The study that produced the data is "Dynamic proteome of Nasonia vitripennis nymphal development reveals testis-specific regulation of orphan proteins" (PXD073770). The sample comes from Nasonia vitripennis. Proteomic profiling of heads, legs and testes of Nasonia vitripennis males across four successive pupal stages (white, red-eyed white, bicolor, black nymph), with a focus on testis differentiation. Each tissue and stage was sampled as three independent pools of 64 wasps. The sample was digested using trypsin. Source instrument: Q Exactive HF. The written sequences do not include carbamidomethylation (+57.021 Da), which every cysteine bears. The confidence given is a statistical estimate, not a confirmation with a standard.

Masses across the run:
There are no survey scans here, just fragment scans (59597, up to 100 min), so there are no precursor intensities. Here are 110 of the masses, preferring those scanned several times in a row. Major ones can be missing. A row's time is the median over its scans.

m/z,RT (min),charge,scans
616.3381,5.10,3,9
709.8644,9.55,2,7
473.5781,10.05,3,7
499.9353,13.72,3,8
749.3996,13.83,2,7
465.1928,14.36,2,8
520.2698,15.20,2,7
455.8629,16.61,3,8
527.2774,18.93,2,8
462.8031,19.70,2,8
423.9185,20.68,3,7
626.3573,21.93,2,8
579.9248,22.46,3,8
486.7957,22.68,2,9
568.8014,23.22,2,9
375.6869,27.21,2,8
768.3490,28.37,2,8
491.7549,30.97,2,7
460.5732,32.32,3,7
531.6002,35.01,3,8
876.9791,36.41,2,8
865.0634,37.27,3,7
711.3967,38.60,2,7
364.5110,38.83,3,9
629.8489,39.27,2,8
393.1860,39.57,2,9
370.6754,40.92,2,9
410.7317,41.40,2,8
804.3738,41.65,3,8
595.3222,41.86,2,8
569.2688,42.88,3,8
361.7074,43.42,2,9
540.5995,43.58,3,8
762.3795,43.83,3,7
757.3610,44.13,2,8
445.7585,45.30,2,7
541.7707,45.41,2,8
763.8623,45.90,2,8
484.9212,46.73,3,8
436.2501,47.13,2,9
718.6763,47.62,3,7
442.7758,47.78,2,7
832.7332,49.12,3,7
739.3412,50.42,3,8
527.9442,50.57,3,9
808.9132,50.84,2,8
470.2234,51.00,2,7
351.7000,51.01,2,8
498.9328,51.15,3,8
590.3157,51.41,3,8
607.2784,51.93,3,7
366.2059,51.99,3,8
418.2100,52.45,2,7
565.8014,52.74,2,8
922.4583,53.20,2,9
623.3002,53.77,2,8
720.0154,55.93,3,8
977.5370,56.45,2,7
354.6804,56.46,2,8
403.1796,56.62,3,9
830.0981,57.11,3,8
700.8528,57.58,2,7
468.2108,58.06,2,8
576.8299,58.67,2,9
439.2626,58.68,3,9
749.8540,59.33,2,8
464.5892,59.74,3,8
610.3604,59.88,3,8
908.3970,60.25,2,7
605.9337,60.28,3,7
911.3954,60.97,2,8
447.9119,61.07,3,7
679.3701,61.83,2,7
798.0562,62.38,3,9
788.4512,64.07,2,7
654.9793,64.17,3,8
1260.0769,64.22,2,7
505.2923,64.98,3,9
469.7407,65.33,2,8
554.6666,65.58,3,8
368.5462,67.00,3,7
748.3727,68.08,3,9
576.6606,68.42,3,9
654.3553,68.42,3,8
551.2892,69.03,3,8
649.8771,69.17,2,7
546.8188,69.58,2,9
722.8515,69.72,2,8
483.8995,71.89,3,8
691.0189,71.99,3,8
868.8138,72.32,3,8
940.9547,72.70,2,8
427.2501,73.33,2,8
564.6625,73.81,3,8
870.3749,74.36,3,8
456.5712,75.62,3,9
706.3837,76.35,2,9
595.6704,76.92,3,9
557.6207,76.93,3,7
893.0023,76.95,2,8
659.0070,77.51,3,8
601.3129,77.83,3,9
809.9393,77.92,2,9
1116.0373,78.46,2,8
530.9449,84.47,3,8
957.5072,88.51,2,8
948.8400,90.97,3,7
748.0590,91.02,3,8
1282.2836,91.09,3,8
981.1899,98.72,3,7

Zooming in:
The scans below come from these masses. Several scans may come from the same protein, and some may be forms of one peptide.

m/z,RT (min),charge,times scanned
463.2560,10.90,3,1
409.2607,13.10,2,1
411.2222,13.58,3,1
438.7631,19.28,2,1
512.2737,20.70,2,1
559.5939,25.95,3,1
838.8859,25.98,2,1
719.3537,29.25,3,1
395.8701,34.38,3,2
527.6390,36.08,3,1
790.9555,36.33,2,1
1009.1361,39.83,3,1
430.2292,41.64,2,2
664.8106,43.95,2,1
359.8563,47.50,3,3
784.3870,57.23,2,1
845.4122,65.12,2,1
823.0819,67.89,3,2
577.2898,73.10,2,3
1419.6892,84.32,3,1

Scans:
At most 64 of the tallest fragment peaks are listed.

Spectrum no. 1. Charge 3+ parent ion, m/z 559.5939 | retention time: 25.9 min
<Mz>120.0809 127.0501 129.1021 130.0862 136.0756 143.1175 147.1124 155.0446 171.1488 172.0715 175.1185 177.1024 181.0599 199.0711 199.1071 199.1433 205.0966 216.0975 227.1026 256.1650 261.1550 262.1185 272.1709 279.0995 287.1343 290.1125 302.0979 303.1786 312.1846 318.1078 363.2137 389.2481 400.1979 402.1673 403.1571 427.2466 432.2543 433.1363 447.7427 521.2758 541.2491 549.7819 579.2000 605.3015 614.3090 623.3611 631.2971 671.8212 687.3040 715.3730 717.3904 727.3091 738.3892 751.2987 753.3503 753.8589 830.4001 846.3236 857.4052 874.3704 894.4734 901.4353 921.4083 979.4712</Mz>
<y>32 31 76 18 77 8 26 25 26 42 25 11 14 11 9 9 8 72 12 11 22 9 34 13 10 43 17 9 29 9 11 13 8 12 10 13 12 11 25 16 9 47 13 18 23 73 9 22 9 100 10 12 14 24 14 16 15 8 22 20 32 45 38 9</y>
Fragment annotation: 147.11 y1+, 261.16 y2+, 389.25 y3+, 623.36 y5+, 312.18 y5++, 738.39 y6+, 894.47 y8+, 447.74 y8++, 521.28 y9++, 549.78 y10++, 614.31 y11++, 671.82 y12++, 753.35 y13++, 172.07 b2+, 579.20 b5+, 129.10 y1-H2O+, 130.09 y1-NH3+, 605.30 y11-H2O++, 155.04 b2-NH3+, 318.11 b3-NH3+, 433.14 b4-NH3+, 177.10 internal GF-CO, 205.10 internal GF, 262.12 internal GFG, 302.10 internal DEG, 363.21 internal PHK, 120.08 imm. F, 136.08 imm. Y, 753.86 y13++ iso1
Hits: {"GNYDEGFGVDPHKNK": 0.99}
Protein: LIM zinc-binding domain-containing protein (A0A7M7QIR6)
Likely co-fragmented peptide: SQADPADSIGR [z=2] - 175.12 y1+, 216.10 b2+, 287.13 b3+, 432.25 y4+, 715.37 y7+, 830.40 y8+, 901.44 y9+

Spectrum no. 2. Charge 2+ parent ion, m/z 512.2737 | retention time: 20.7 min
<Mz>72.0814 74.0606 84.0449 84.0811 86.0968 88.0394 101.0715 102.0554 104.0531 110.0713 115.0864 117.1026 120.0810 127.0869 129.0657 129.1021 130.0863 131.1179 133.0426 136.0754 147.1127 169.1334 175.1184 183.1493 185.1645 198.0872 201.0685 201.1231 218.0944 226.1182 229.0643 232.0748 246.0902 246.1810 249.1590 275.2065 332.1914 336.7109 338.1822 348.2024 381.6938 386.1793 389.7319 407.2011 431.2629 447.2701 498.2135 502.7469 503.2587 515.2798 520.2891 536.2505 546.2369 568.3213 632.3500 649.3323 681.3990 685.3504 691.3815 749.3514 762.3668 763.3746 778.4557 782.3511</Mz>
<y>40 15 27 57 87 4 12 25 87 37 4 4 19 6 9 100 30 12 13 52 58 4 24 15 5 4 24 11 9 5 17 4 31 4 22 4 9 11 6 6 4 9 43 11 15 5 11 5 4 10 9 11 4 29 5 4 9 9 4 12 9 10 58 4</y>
Fragment annotation: 147.11 y1+, 332.19 y3+, 431.26 y4+, 568.32 y5+, 681.40 y6+, 778.46 y7+, 389.73 y7++, 246.09 b2+, 129.10 y1-H2O+, 130.09 y1-NH3+, 229.06 b2-NH3+, 218.09 a2+, 348.20 internal PIH, 447.27 internal PIHV, 632.35 internal PIHVGQ, 72.08 imm. V, 84.04 imm. Q-NH3, 84.08 imm. K-NH3, 86.10 imm. L/I, 101.07 imm. Q, 104.05 imm. M, 110.07 imm. H
Hits: {"MNPIHVGQK": 0.99}
Protein: Enoyl reductase (ER) domain-containing protein (100120535, A0A7M7QYC9)

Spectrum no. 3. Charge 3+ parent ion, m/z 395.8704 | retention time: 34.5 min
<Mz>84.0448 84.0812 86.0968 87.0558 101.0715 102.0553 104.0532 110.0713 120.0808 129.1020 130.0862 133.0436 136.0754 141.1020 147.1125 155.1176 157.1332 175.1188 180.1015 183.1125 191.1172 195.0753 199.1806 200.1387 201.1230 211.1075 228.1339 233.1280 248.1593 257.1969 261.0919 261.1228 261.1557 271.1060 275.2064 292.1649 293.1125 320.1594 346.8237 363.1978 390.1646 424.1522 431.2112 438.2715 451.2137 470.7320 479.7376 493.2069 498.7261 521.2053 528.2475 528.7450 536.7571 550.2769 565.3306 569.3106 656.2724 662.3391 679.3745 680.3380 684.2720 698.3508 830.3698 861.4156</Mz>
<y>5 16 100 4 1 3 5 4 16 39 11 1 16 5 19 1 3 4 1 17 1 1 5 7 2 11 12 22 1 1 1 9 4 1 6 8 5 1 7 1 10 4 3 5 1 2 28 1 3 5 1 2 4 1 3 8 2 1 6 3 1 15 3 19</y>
Fragment annotation: 147.11 y1+, 275.21 y2+, 438.27 y3+, 569.31 y4+, 698.35 y5+, 861.42 y6+, 431.21 y6++, 479.74 y7++, 320.16 y7+++, 536.76 y8++, 228.13 b2+, 129.10 y1-H2O+, 130.09 y1-NH3+, 257.20 y2-H2O+, 680.34 y5-H2O+, 470.73 y7-H2O++, 528.25 y8-NH3++, 211.11 b2-NH3+, 200.14 a2+, 233.13 internal PY-CO, 261.09 internal EM, 261.12 internal PY, 292.16 internal YK, 293.11 internal YE, 390.16 internal PYE, 424.15 internal YEM, 521.21 internal PYEM, 684.27 internal PYEMY, 84.04 imm. E-H2O, 84.08 imm. K-NH3, 86.10 imm. L/I, 87.06 imm. N, 102.06 imm. E, 104.05 imm. M, 136.08 imm. Y, 528.75 y8-NH3++ iso1
Hits: {"INPYEMYKK": 0.99}
Protein: Enoyl reductase (ER) domain-containing protein (100120535, A0A7M7QYC9)

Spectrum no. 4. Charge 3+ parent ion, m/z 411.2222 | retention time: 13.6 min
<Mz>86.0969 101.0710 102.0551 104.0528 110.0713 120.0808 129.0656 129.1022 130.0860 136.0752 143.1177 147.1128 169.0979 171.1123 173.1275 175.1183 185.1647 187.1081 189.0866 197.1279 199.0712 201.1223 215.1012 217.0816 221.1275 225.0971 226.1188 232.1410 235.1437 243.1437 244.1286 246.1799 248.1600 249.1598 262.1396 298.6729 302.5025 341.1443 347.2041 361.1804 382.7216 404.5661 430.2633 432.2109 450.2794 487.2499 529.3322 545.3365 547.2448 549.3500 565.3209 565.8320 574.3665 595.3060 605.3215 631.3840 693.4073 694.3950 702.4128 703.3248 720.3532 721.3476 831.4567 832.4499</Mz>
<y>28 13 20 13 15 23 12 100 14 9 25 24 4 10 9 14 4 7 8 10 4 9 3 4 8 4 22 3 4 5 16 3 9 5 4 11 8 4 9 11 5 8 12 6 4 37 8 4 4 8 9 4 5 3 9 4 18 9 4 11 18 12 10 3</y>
Fragment annotation: 147.11 y1+, 262.14 y2+, 487.25 y4+, 244.13 y4++, 703.32 y6+, 430.26 b4+, 529.33 b5+, 129.10 y1-H2O+, 130.09 y1-NH3+, 101.07 imm. Q, 102.06 imm. E
Hits: {"KTVTVSEPQDK": 0.99}
Protein: Enoyl reductase (ER) domain-containing protein (100120535, A0A7M7QYC9)

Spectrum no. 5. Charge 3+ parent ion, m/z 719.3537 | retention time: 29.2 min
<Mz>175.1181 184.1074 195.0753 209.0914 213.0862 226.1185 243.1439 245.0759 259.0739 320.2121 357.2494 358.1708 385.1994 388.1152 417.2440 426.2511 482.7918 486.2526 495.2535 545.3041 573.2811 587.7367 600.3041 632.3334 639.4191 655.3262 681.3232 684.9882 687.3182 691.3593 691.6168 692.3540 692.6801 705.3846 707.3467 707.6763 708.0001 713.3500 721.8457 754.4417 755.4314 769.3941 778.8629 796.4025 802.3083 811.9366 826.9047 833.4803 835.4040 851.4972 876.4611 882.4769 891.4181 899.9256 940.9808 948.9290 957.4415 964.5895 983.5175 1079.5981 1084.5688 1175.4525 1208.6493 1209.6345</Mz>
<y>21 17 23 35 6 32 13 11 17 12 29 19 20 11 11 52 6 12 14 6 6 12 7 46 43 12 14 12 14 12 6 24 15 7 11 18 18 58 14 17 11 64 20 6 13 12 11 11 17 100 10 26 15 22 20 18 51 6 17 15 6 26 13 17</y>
Fragment annotation: 357.25 y3+, 639.42 y6+, 320.21 y6++, 754.44 y7+, 851.50 y8+, 426.25 y8++, 964.59 y9+, 482.79 y9++, 1079.60 y10+, 1208.65 y11+, 811.94 y15++, 876.46 y16++, 940.98 y17++, 948.93 b17++, 833.48 y8-H2O+, 417.24 y8-H2O++, 259.07 b2-NH3+, 388.12 b3-NH3+, 802.31 b7-H2O+, 1175.45 b10-NH3+, 587.74 b10-H2O++, 713.35 precursor-H2O+++, 213.09 internal PD, 245.08 internal ED, 486.25 internal KEDL, 495.25 internal PDGPK
Hits: {"QM[Oxidation]EENATKEDLPDGPKPLK": 0.99}
Protein: LIM zinc-binding domain-containing protein (A0A7M7QIR6)

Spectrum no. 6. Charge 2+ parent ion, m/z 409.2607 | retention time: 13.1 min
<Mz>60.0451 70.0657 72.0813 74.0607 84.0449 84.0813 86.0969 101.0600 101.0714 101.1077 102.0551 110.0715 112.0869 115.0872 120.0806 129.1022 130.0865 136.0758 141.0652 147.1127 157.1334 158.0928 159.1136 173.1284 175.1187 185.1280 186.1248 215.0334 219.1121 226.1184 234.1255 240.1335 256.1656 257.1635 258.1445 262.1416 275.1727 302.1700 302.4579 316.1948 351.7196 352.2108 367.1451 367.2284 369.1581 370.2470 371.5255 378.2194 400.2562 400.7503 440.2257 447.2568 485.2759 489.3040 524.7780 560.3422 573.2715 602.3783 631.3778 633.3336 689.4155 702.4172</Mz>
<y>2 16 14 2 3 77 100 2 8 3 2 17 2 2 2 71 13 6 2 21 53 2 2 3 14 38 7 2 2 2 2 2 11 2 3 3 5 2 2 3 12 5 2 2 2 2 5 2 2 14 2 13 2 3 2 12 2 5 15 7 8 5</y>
Fragment annotation: 147.11 y1+, 275.17 y2+, 489.30 y4+, 602.38 y5+, 689.42 y6+, 129.10 y1-H2O+, 130.09 y1-NH3+, 258.14 y2-NH3+, 370.25 y3-H2O+, 101.11 a1+, 400.26 precursor-H2O++, 400.75 precursor-NH3++, 302.17 internal SLT, 60.05 imm. S, 74.06 imm. T, 84.04 imm. Q-NH3, 84.08 imm. K-NH3, 86.10 imm. L/I, 101.07 imm. Q
Hits: {"KSLTLQK": 0.80}
Protein: Enoyl reductase (ER) domain-containing protein (100120535, A0A7M7QYC9), if the peptide is right
Likely co-fragmented peptide: LAALGKDK [z=2] - 185.13 b2+, 256.17 b3+, 262.14 y2+, 447.26 y4+, 560.34 y5+, 631.38 y6+, 702.42 y7+

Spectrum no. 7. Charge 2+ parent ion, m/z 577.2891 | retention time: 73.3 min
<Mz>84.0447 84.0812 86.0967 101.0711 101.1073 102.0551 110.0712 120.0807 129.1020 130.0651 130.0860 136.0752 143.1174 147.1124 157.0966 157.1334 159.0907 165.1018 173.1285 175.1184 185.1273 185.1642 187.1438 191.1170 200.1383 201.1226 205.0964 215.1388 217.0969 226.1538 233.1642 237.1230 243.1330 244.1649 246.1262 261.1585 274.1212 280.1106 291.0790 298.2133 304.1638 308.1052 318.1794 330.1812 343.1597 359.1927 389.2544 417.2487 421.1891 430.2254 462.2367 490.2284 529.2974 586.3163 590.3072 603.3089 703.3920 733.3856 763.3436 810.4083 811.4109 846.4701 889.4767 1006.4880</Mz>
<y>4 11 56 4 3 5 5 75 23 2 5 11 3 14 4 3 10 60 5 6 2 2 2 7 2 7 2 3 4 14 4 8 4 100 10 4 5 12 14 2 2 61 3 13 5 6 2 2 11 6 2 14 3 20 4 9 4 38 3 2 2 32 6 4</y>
Fragment annotation: 147.11 y1+, 244.16 y2+, 359.19 y3+, 430.23 y4+, 529.30 y5+, 586.32 y6+, 733.39 y7+, 846.47 y8+, 308.11 b2+, 421.19 b3+, 129.10 y1-H2O+, 130.09 y1-NH3+, 226.15 y2-H2O+, 280.11 a2+, 157.10 internal GV, 205.10 internal FG, 233.16 internal IF-CO, 246.13 internal CI-CO, 261.16 internal IF, 274.12 internal CI, 304.16 internal FGV, 318.18 internal IFG, 343.16 internal GVAD, 417.25 internal IFGV, 84.08 imm. K-NH3, 86.10 imm. L/I, 101.11 imm. K, 120.08 imm. F
Hits: {"FCIFGVADPK": 0.99}
Protein: Enoyl reductase (ER) domain-containing protein (100120535, A0A7M7QYC9)

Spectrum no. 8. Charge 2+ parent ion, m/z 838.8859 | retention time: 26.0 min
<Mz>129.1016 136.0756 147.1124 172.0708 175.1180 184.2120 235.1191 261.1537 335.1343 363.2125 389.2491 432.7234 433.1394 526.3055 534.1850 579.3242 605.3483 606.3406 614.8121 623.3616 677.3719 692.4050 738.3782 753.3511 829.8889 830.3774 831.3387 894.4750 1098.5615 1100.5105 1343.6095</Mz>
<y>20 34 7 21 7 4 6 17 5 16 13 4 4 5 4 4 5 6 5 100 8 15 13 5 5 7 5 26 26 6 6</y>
The same neutral mass as scan 1, at another charge and at about the same time. The peaks in common include scan 1's b2+, y1+, y2+, y3+, y5+, y6+, y8+ and y13++.
Fragment annotation: 147.11 y1+, 261.15 y2+, 389.25 y3+, 526.31 y4+, 623.36 y5+, 738.38 y6+, 894.48 y8+, 1098.56 y10+, 753.35 y13++, 172.07 b2+, 335.13 b3+, 129.10 y1-H2O+, 606.34 y5-NH3+, 433.14 b4-NH3+, 829.89 precursor-H2O++, 830.38 precursor-NH3++, 235.12 internal PH, 363.21 internal PHK, 136.08 imm. Y
Hits: {"GNYDEGFGVDPHKNK": 0.99}
Protein: LIM zinc-binding domain-containing protein (A0A7M7QIR6)

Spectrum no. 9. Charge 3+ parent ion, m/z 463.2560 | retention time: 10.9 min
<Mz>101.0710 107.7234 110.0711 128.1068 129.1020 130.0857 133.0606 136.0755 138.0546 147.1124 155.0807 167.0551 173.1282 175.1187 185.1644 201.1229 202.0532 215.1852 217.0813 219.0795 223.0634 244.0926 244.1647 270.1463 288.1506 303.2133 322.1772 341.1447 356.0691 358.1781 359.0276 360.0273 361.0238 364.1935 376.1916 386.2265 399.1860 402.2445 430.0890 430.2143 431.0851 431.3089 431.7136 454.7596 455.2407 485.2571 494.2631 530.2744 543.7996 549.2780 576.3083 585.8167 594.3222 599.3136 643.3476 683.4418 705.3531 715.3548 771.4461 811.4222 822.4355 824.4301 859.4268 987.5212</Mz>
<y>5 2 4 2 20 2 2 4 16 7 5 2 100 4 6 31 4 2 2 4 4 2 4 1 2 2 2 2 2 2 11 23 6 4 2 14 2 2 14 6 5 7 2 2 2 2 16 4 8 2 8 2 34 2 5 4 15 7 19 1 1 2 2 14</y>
Fragment annotation: 147.11 y1+, 303.21 y2+, 431.31 y3+, 771.45 y6+, 386.23 y6++, 987.52 y8+, 494.26 y8++, 543.80 y9++, 594.32 y10++, 201.12 b2+, 129.10 y1-H2O+, 130.09 y1-NH3+, 485.26 y8-H2O++, 173.13 a2+, 217.08 internal SE, 244.09 internal QD, 341.14 internal PQD, 101.07 imm. Q
Hits: {"TVTVSEPQDKRK": 0.99}
Protein: Enoyl reductase (ER) domain-containing protein (100120535, A0A7M7QYC9)

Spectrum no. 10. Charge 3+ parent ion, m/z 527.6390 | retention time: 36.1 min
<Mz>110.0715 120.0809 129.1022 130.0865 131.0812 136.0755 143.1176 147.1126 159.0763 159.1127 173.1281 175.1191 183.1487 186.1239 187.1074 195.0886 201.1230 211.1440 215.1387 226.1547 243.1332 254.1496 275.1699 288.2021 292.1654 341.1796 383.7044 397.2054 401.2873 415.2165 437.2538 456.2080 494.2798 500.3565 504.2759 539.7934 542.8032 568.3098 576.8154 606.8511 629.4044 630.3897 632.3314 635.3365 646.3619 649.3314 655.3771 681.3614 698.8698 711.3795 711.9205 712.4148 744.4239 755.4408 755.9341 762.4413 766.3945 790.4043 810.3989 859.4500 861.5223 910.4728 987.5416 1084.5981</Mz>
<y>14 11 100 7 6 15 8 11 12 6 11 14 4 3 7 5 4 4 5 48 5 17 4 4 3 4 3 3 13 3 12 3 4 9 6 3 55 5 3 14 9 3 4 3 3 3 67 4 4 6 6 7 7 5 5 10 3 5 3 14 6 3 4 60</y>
Fragment annotation: 175.12 y1+, 288.20 y2+, 401.29 y3+, 500.36 y4+, 629.40 y5+, 744.42 y6+, 859.45 y7+, 987.54 y8+, 494.28 y8++, 1084.60 y9+, 542.80 y9++, 606.85 y10++, 655.38 y11++, 437.25 y11+++, 711.92 y12++, 755.44 y13++, 159.08 b2+, 254.15 b3-H2O+, 131.08 a2+, 173.13 internal SI-CO, 183.15 internal IP-CO, 201.12 internal SI, 211.14 internal IP, 226.15 internal PK, 341.18 internal PKD, 456.21 internal PKDD, 681.36 internal PKPKDD
Hits: {"ASIPKPKDDEVLIR": 0.99}
Protein: Enoyl reductase (ER) domain-containing protein (100120535, A0A7M7QYC9)

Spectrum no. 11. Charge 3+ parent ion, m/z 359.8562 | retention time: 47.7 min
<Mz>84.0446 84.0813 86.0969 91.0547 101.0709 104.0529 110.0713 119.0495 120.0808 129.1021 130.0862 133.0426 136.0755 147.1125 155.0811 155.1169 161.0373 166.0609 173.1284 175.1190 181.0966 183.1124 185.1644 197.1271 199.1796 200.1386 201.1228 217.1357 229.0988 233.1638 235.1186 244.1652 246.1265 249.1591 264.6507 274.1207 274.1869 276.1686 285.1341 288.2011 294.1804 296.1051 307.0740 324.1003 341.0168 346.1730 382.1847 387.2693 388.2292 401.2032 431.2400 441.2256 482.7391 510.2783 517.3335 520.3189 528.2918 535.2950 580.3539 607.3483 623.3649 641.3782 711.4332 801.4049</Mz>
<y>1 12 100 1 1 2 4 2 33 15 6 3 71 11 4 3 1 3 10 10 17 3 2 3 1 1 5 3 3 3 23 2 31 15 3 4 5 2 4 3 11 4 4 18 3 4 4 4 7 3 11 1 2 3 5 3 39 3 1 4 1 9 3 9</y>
Fragment annotation: 147.11 y1+, 294.18 y2+, 431.24 y3+, 528.29 y4+, 264.65 y4++, 641.38 y5+, 801.40 y6+, 401.20 y6++, 482.74 y7++, 129.10 y1-H2O+, 130.09 y1-NH3+, 276.17 y2-H2O+, 510.28 y4-H2O+, 249.16 a2+, 235.12 internal PH, 246.13 internal CI-CO, 274.12 internal CI, 285.13 internal HF, 296.11 internal YC-CO, 324.10 internal YC, 382.18 internal PHF, 84.08 imm. K-NH3, 86.10 imm. L/I, 110.07 imm. H, 120.08 imm. F, 133.04 imm. C(cam), 136.08 imm. Y
Hits: {"LYCIPHFK": 0.99}
Protein: LIM zinc-binding domain-containing protein (A0A7M7QIR6)

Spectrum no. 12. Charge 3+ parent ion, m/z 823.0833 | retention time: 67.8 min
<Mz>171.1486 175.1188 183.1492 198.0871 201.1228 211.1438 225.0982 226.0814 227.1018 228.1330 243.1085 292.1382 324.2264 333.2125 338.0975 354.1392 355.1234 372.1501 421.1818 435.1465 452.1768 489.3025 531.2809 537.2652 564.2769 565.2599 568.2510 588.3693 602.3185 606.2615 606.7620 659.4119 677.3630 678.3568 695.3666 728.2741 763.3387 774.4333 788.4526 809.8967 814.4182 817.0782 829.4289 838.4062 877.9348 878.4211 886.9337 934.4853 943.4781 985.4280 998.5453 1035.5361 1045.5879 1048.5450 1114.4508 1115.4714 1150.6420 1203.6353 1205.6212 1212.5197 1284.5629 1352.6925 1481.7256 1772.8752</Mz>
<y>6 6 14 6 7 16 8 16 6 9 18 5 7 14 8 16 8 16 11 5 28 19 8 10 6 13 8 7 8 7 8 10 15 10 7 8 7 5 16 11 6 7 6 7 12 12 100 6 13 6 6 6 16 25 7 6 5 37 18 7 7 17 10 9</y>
Fragment annotation: 333.21 y3+, 489.30 y5+, 588.37 y6+, 659.41 y7+, 788.45 y8+, 1045.59 y11+, 1205.62 y12+, 1352.69 y13+, 1481.73 y14+, 809.90 y15++, 838.41 y16++, 1772.88 y17+, 886.93 y17++, 943.48 y18++, 1048.55 y20++, 243.11 b2+, 372.15 b3+, 695.37 b6+, 877.93 y17-H2O++, 878.42 y17-NH3++, 225.10 b2-H2O+, 226.08 b2-NH3+, 354.14 b3-H2O+, 355.12 b3-NH3+, 452.18 b4-NH3+, 564.28 b5-H2O+, 565.26 b5-NH3+, 677.36 b6-H2O+, 817.08 precursor-H2O+++, 183.15 internal PL-CO, 201.12 internal TV, 211.14 internal PL, 227.10 internal EP, 228.13 internal AVG, 292.14 internal PGH, 324.23 internal PLI, 421.18 internal PGHE, 568.25 internal PGHEF
Hits: {"QNEPLIPGHEFCGTVEAVGVSVK": 0.99}
Protein: Enoyl reductase (ER) domain-containing protein (100120535, A0A7M7QYC9)

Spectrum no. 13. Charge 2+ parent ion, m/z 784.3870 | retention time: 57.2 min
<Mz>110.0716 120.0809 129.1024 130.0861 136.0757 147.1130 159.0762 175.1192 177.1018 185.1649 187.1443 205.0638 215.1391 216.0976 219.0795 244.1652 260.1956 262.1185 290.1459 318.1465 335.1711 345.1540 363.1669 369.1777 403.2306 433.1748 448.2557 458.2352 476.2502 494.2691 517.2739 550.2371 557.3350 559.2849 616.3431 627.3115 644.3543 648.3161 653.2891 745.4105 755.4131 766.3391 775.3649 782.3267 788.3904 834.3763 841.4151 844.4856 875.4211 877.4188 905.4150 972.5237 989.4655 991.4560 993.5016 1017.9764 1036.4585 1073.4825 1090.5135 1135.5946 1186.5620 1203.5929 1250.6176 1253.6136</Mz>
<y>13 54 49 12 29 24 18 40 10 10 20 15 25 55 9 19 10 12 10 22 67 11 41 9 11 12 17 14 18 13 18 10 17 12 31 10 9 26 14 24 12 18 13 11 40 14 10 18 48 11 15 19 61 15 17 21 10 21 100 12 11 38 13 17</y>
Fragment annotation: 147.11 y1+, 260.20 y2+, 557.34 y5+, 644.35 y6+, 745.41 y7+, 844.49 y8+, 972.52 y9+, 1135.59 y10+, 1250.62 y11+, 205.06 b2+, 318.15 b3+, 433.17 b4+, 129.10 y1-H2O+, 130.09 y1-NH3+, 369.18 b4-CH4SO+, 136.08 imm. Y
Hits: {"M[Oxidation]GLDYQVTSPAELK": 0.99}
Protein: Enoyl reductase (ER) domain-containing protein (100120535, A0A7M7QYC9)
Likely co-fragmented peptide: TGGFLTNSGDVNLDR [z=2] - 159.08 b2+, 175.12 y1+, 216.10 b3+, 290.15 y2+, 363.17 b4+, 403.23 y3+, 476.25 b5+, 517.27 y4+, 616.34 y5+, 788.39 y7+, 875.42 y8+, 989.47 y9+, 1090.51 y10+, 1203.59 y11+

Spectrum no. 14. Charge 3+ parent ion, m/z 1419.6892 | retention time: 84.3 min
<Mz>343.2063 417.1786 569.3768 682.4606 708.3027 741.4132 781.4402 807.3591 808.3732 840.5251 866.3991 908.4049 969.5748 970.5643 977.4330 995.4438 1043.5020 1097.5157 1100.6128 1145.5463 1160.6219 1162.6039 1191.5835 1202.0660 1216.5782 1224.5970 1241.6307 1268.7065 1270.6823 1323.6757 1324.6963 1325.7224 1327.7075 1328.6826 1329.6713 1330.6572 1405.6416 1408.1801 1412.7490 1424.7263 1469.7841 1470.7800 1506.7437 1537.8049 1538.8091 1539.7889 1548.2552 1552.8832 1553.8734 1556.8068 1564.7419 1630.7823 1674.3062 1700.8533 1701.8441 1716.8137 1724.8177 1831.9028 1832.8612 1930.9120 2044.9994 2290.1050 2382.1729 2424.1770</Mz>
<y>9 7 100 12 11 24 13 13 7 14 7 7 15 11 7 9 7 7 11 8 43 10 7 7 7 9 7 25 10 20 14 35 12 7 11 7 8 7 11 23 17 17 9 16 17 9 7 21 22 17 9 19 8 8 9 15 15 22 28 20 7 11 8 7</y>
Fragment annotation: 569.38 y5+, 682.46 y6+, 840.53 y8+, 969.57 y9+, 1100.61 y10+, 1268.71 y12+, 1325.72 y13+, 1412.75 y14+, 1469.78 y15+, 1556.81 y16+, 1716.81 y17+, 1831.90 y18+, 1930.91 y19+, 1630.78 y31++, 1674.31 y32++, 1724.82 y33++, 417.18 b4+, 708.30 b6+, 807.36 b7+, 908.40 b8+, 995.44 b9+, 1405.64 b13+, 2424.18 b22+, 1538.81 y16-H2O+, 1539.79 y16-NH3+, 1202.07 y23-H2O++, 977.43 b9-H2O+, 1145.55 b11-H2O+, 1097.52 b20-H2O++, 1470.78 y15+ iso1
Hits: {"MGLDYQVTSPAELKGN[Deamidated]EYDVIVDCSGSGPAMESAIPLLAR as its M+2 isotope": 0.90}
Protein: Enoyl reductase (ER) domain-containing protein (100120535, A0A7M7QYC9)

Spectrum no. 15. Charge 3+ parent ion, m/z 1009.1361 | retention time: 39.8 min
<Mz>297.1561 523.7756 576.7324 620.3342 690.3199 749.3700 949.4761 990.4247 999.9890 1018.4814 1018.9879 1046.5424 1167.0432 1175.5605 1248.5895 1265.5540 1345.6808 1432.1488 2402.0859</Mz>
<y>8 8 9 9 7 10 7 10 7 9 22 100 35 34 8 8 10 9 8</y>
Fragment annotation: 620.33 y6+, 749.37 y7+, 949.48 y9+, 1046.54 y10+, 523.78 y10++, 1345.68 y13+, 690.32 b6+, 576.73 b10++, 1265.55 b11+, 990.42 b18++
Hits: {"TTNHHVAEM[Oxidation]DIAQTDGNQPSIESASSLR": 0.90}
Protein: LIM zinc-binding domain-containing protein (A0A7M7QIR6)

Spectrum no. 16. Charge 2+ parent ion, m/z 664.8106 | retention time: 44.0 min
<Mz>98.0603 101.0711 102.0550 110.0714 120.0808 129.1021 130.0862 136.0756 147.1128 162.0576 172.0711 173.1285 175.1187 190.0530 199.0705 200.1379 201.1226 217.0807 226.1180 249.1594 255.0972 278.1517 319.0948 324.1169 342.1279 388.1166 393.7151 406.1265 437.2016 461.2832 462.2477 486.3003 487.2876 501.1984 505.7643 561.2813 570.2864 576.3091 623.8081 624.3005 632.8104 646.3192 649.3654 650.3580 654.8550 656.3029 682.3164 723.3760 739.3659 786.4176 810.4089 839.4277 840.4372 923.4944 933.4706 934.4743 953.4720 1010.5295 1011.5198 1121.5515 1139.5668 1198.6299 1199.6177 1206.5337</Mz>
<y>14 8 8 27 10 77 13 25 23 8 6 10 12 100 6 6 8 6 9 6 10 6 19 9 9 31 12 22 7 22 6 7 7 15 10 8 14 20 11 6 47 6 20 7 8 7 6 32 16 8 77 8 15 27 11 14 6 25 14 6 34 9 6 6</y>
Fragment annotation: 147.11 y1+, 461.28 y4+, 576.31 y5+, 723.38 y6+, 810.41 y7+, 923.49 y8+, 462.25 y8++, 1010.53 y9+, 505.76 y9++, 1139.57 y10+, 570.29 y10++, 190.05 b1+, 319.09 b2+, 406.13 b3+, 129.10 y1-H2O+, 130.09 y1-NH3+, 1121.55 y10-H2O+, 561.28 y10-H2O++, 255.10 b2-CH4SO+, 342.13 b3-CH4SO+, 388.12 b3-H2O+, 501.20 b4-H2O+, 162.06 a1+, 632.81 precursor-CH4SO++, 656.30 precursor-NH3++, 173.13 internal SL-CO, 199.07 internal ES-H2O, 201.12 internal SL, 217.08 internal ES, 102.06 imm. E, 120.08 imm. F
Hits: {"[Acetyl]-M[Oxidation]ESLSFDASRK": 0.99}
Protein: Enoyl reductase (ER) domain-containing protein (100120535, A0A7M7QYC9)

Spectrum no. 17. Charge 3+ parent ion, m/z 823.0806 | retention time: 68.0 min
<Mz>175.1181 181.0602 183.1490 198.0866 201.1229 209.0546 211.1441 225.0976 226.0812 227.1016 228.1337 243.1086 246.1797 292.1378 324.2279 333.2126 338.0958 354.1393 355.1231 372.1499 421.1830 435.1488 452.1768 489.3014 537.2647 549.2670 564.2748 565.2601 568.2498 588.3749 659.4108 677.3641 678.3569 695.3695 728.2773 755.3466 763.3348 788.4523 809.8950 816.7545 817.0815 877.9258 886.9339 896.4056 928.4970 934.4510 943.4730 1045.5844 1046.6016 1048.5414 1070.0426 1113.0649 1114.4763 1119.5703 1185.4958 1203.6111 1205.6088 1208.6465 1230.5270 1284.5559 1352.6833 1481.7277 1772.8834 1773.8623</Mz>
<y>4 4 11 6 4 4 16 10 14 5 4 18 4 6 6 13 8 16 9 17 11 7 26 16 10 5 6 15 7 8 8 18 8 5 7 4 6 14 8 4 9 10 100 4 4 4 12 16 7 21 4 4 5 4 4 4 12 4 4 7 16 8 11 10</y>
Same precursor as scan 12 and at about the same time. The peaks in common include that scan's y11+, y12+, y13+, y14+, y15++, y17++, y18++ and y20++.
Fragment annotation: 246.18 y2+, 333.21 y3+, 489.30 y5+, 588.37 y6+, 659.41 y7+, 788.45 y8+, 1045.58 y11+, 1205.61 y12+, 1352.68 y13+, 1481.73 y14+, 809.90 y15++, 886.93 y17++, 943.47 y18++, 1048.54 y20++, 1113.06 y21++, 243.11 b2+, 372.15 b3+, 695.37 b6+, 877.93 y17-H2O++, 225.10 b2-H2O+, 226.08 b2-NH3+, 354.14 b3-H2O+, 355.12 b3-NH3+, 452.18 b4-NH3+, 564.27 b5-H2O+, 565.26 b5-NH3+, 677.36 b6-H2O+, 549.27 b10-H2O++, 896.41 b16-NH3++, 817.08 precursor-H2O+++, 183.15 internal PL-CO, 201.12 internal TV, 211.14 internal PL, 227.10 internal EP, 228.13 internal AVG, 292.14 internal PGH, 324.23 internal PLI, 421.18 internal PGHE, 568.25 internal PGHEF, 728.28 internal PGHEFC
Hits: {"QNEPLIPGHEFCGTVEAVGVSVK": 0.99}
Protein: Enoyl reductase (ER) domain-containing protein (100120535, A0A7M7QYC9)

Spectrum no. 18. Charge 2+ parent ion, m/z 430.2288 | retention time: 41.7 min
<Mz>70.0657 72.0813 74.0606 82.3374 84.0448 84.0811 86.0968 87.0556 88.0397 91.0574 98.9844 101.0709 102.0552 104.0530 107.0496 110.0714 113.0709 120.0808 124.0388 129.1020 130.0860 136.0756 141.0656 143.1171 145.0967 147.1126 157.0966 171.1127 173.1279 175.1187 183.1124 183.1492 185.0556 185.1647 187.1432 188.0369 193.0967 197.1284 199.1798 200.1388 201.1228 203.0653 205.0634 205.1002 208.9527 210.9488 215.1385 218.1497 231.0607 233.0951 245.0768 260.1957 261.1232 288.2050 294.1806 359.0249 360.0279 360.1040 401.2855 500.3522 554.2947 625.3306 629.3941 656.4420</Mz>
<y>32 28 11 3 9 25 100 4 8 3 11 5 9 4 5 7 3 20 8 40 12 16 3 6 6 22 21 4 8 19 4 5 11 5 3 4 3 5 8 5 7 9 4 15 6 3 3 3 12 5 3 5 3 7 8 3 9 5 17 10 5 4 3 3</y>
Against scan 10, the neutral mass is about 721.45 Da lighter. The peaks in common include scan 10's y1+, y2+, y3+, y4+ and y5+.
Fragment annotation: 175.12 y1+, 288.21 y2+, 401.29 y3+, 500.35 y4+, 629.39 y5+, 231.06 b2+, 360.10 b3+, 88.04 a1+, 203.07 a2+, 72.08 imm. V, 84.04 imm. E-H2O, 86.10 imm. L/I, 102.06 imm. E
Hits: {"DDEVLIR": 0.99}
Protein: Enoyl reductase (ER) domain-containing protein (100120535, A0A7M7QYC9)

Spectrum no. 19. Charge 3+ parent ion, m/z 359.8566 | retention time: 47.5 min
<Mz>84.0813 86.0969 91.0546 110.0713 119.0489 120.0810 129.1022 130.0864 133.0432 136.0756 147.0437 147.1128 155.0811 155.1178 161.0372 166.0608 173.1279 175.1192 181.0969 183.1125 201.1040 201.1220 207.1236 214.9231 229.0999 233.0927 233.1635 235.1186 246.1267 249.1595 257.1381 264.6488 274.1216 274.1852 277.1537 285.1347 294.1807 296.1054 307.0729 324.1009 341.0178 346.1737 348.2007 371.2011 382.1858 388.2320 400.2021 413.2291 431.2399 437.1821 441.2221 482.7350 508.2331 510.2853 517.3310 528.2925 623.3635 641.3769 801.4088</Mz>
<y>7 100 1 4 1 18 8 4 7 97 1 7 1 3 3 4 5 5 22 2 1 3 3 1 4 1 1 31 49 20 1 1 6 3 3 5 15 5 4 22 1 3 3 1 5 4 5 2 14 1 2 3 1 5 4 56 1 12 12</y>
Same precursor as scan 11 and at about the same time. Recurring here: scan 11's y1+, y2+, y3+, y4+, y4++, y5+, y6+ and y7++.
Fragment annotation: 147.11 y1+, 294.18 y2+, 431.24 y3+, 528.29 y4+, 264.65 y4++, 641.38 y5+, 801.41 y6+, 482.74 y7++, 277.15 b2+, 437.18 b3+, 129.10 y1-H2O+, 130.09 y1-NH3+, 413.23 y3-H2O+, 510.29 y4-H2O+, 249.16 a2+, 207.12 internal PH-CO, 235.12 internal PH, 246.13 internal CI-CO, 257.14 internal HF-CO, 274.12 internal CI, 285.13 internal HF, 296.11 internal YC-CO, 324.10 internal YC, 348.20 internal IPH, 382.19 internal PHF, 508.23 internal CIPH, 84.08 imm. K-NH3, 86.10 imm. L/I, 110.07 imm. H, 120.08 imm. F, 133.04 imm. C(cam), 136.08 imm. Y
Hits: {"LYCIPHFK": 0.99}
Protein: LIM zinc-binding domain-containing protein (A0A7M7QIR6)

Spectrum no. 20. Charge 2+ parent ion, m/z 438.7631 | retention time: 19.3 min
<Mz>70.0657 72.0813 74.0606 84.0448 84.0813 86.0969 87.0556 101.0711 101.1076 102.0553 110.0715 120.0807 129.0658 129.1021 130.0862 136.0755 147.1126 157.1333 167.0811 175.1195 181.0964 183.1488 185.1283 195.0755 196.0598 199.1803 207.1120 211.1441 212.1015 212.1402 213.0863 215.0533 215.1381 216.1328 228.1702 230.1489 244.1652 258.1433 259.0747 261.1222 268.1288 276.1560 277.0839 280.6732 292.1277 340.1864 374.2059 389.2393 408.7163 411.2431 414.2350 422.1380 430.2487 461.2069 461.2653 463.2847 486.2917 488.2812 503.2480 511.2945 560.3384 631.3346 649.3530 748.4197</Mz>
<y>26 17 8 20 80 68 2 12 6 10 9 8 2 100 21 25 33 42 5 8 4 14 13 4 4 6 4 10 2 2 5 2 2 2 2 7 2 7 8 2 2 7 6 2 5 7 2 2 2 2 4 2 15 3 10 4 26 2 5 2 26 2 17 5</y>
Fragment annotation: 147.11 y1+, 276.16 y2+, 389.24 y3+, 486.29 y4+, 649.35 y5+, 748.42 y6+, 228.17 b2+, 488.28 b4+, 129.10 y1-H2O+, 130.09 y1-NH3+, 258.14 y2-H2O+, 211.14 b2-NH3+, 374.21 b3-NH3+, 101.11 a1+, 430.25 precursor-NH3++, 340.19 internal PLE, 503.25 internal YPLE, 70.07 imm. P, 72.08 imm. V, 84.04 imm. E-H2O, 84.08 imm. K-NH3, 86.10 imm. L/I, 102.06 imm. E, 136.08 imm. Y
Hits: {"KVYPLEK": 0.99}
Protein: LIM zinc-binding domain-containing protein (A0A7M7QIR6)

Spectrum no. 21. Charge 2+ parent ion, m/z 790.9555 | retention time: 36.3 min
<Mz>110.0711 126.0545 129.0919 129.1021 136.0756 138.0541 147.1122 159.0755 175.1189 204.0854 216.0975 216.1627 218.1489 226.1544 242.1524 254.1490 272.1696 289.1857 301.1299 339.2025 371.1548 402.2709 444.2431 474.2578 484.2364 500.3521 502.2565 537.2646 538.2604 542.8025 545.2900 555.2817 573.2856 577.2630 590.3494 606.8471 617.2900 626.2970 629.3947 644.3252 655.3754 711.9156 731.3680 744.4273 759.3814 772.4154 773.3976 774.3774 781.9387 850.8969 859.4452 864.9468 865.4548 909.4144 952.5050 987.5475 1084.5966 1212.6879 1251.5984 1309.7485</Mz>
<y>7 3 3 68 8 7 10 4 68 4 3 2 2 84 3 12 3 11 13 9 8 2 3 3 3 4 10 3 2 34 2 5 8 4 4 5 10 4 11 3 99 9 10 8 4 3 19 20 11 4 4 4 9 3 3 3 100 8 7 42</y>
The same neutral mass as scan 10, at another charge and at about the same time. The peaks in common include that scan's y6+, y7+, y8+, y9+, y9++, y10++, y11++ and y12++.
Fragment annotation: 175.12 y1+, 500.35 y4+, 629.39 y5+, 744.43 y6+, 859.45 y7+, 987.55 y8+, 1084.60 y9+, 542.80 y9++, 1212.69 y10+, 606.85 y10++, 1309.75 y11+, 655.38 y11++, 711.92 y12++, 159.08 b2+, 952.51 b9+, 254.15 b3-H2O+, 781.94 precursor-H2O++, 226.15 internal PK
Hits: {"ASIPKPKDDEVLIR": 0.99}
Protein: Enoyl reductase (ER) domain-containing protein (100120535, A0A7M7QYC9)

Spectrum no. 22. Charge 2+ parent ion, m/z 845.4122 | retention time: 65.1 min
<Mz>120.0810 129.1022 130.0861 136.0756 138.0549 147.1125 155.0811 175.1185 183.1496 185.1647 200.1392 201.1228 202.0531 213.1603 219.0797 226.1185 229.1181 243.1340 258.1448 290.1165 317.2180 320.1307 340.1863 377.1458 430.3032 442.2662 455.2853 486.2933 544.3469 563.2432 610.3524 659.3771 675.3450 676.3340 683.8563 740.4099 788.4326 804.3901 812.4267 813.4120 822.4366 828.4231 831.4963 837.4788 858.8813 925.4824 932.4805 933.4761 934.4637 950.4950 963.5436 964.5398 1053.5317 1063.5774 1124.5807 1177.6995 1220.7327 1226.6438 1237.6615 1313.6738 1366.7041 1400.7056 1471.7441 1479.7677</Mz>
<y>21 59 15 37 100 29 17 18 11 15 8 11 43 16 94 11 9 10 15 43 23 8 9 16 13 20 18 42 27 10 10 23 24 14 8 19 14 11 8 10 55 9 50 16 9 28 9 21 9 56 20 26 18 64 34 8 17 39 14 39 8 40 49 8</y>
Fragment annotation: 147.11 y1+, 317.22 y3+, 430.30 y4+, 544.35 y5+, 659.38 y6+, 822.44 y7+, 950.50 y8+, 1063.58 y9+, 1226.64 y10+, 1313.67 y11+, 1400.71 y12+, 1471.74 y13+, 219.08 b2+, 290.12 b3+, 377.15 b4+, 129.10 y1-H2O+, 130.09 y1-NH3+, 932.48 y8-H2O+, 933.48 y8-NH3+, 155.08 b2-CH4SO+, 226.12 b3-CH4SO+, 563.24 b6-CH4SO+, 676.33 b7-CH4SO+, 804.39 b8-CH4SO+, 813.41 precursor-CH4SO++, 136.08 imm. Y
Hits: {"AM[Oxidation]ASSYLQYDNLGIK": 0.99}
Protein: Enoyl reductase (ER) domain-containing protein (100120535, A0A7M7QYC9)

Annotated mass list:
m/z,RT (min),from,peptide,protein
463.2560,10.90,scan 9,TVTVSEPQDKRK,Enoyl reductase (ER) domain-containing protein (A0A7M7QYC9)
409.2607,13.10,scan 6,KSLTLQK (uncertain),"Enoyl reductase (ER) domain-containing protein (A0A7M7QYC9), if the peptide is right"
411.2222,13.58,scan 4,KTVTVSEPQDK,Enoyl reductase (ER) domain-containing protein (A0A7M7QYC9)
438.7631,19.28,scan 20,KVYPLEK,LIM zinc-binding domain-containing protein (A0A7M7QIR6)
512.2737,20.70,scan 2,MNPIHVGQK,Enoyl reductase (ER) domain-containing protein (A0A7M7QYC9)
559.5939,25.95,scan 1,GNYDEGFGVDPHKNK,LIM zinc-binding domain-containing protein (A0A7M7QIR6)
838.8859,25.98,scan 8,GNYDEGFGVDPHKNK,LIM zinc-binding domain-containing protein (A0A7M7QIR6)
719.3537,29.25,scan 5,QM[Oxidation]EENATKEDLPDGPKPLK,LIM zinc-binding domain-containing protein (A0A7M7QIR6)
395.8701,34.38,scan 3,INPYEMYKK,Enoyl reductase (ER) domain-containing protein (A0A7M7QYC9)
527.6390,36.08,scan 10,ASIPKPKDDEVLIR,Enoyl reductase (ER) domain-containing protein (A0A7M7QYC9)
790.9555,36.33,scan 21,ASIPKPKDDEVLIR,Enoyl reductase (ER) domain-containing protein (A0A7M7QYC9)
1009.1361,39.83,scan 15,TTNHHVAEM[Oxidation]DIAQTDGNQPSIESASSLR,LIM zinc-binding domain-containing protein (A0A7M7QIR6)
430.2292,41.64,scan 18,DDEVLIR,Enoyl reductase (ER) domain-containing protein (A0A7M7QYC9)
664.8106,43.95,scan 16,[Acetyl]-M[Oxidation]ESLSFDASRK,Enoyl reductase (ER) domain-containing protein (A0A7M7QYC9)
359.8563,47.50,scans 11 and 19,LYCIPHFK,LIM zinc-binding domain-containing protein (A0A7M7QIR6)
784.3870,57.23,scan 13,M[Oxidation]GLDYQVTSPAELK,Enoyl reductase (ER) domain-containing protein (A0A7M7QYC9)
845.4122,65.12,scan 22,AM[Oxidation]ASSYLQYDNLGIK,Enoyl reductase (ER) domain-containing protein (A0A7M7QYC9)
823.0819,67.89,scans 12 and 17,QNEPLIPGHEFCGTVEAVGVSVK,Enoyl reductase (ER) domain-containing protein (A0A7M7QYC9)
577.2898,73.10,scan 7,FCIFGVADPK,Enoyl reductase (ER) domain-containing protein (A0A7M7QYC9)
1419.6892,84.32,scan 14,MGLDYQVTSPAELKGN[Deamidated]EYDVIVDCSGSGPAMESAIPLLAR as its M+2 isotope,Enoyl reductase (ER) domain-containing protein (A0A7M7QYC9)

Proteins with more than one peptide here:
- Scans 1, 5, 8, 11, 15, 19 and 20: 5 peptides of LIM zinc-binding domain-containing protein (A0A7M7QIR6). These scans cover residues 1257-1275, 1350-1377, 1418-1424, 1458-1465 and 1472-1486 of its 1511 residues.
- Scans 2, 3, 4, 7, 9, 10, 12, 13, 14, 16, 17, 18, 21 and 22: 12 peptides of Enoyl reductase (ER) domain-containing protein (100120535, A0A7M7QYC9). These scans cover residues 1-11, 18-31, 53-75, 161-169, 193-205, 211-250, 254-263, 268-276 and 299-313 of its 339 residues. Scan 6 may belong here too.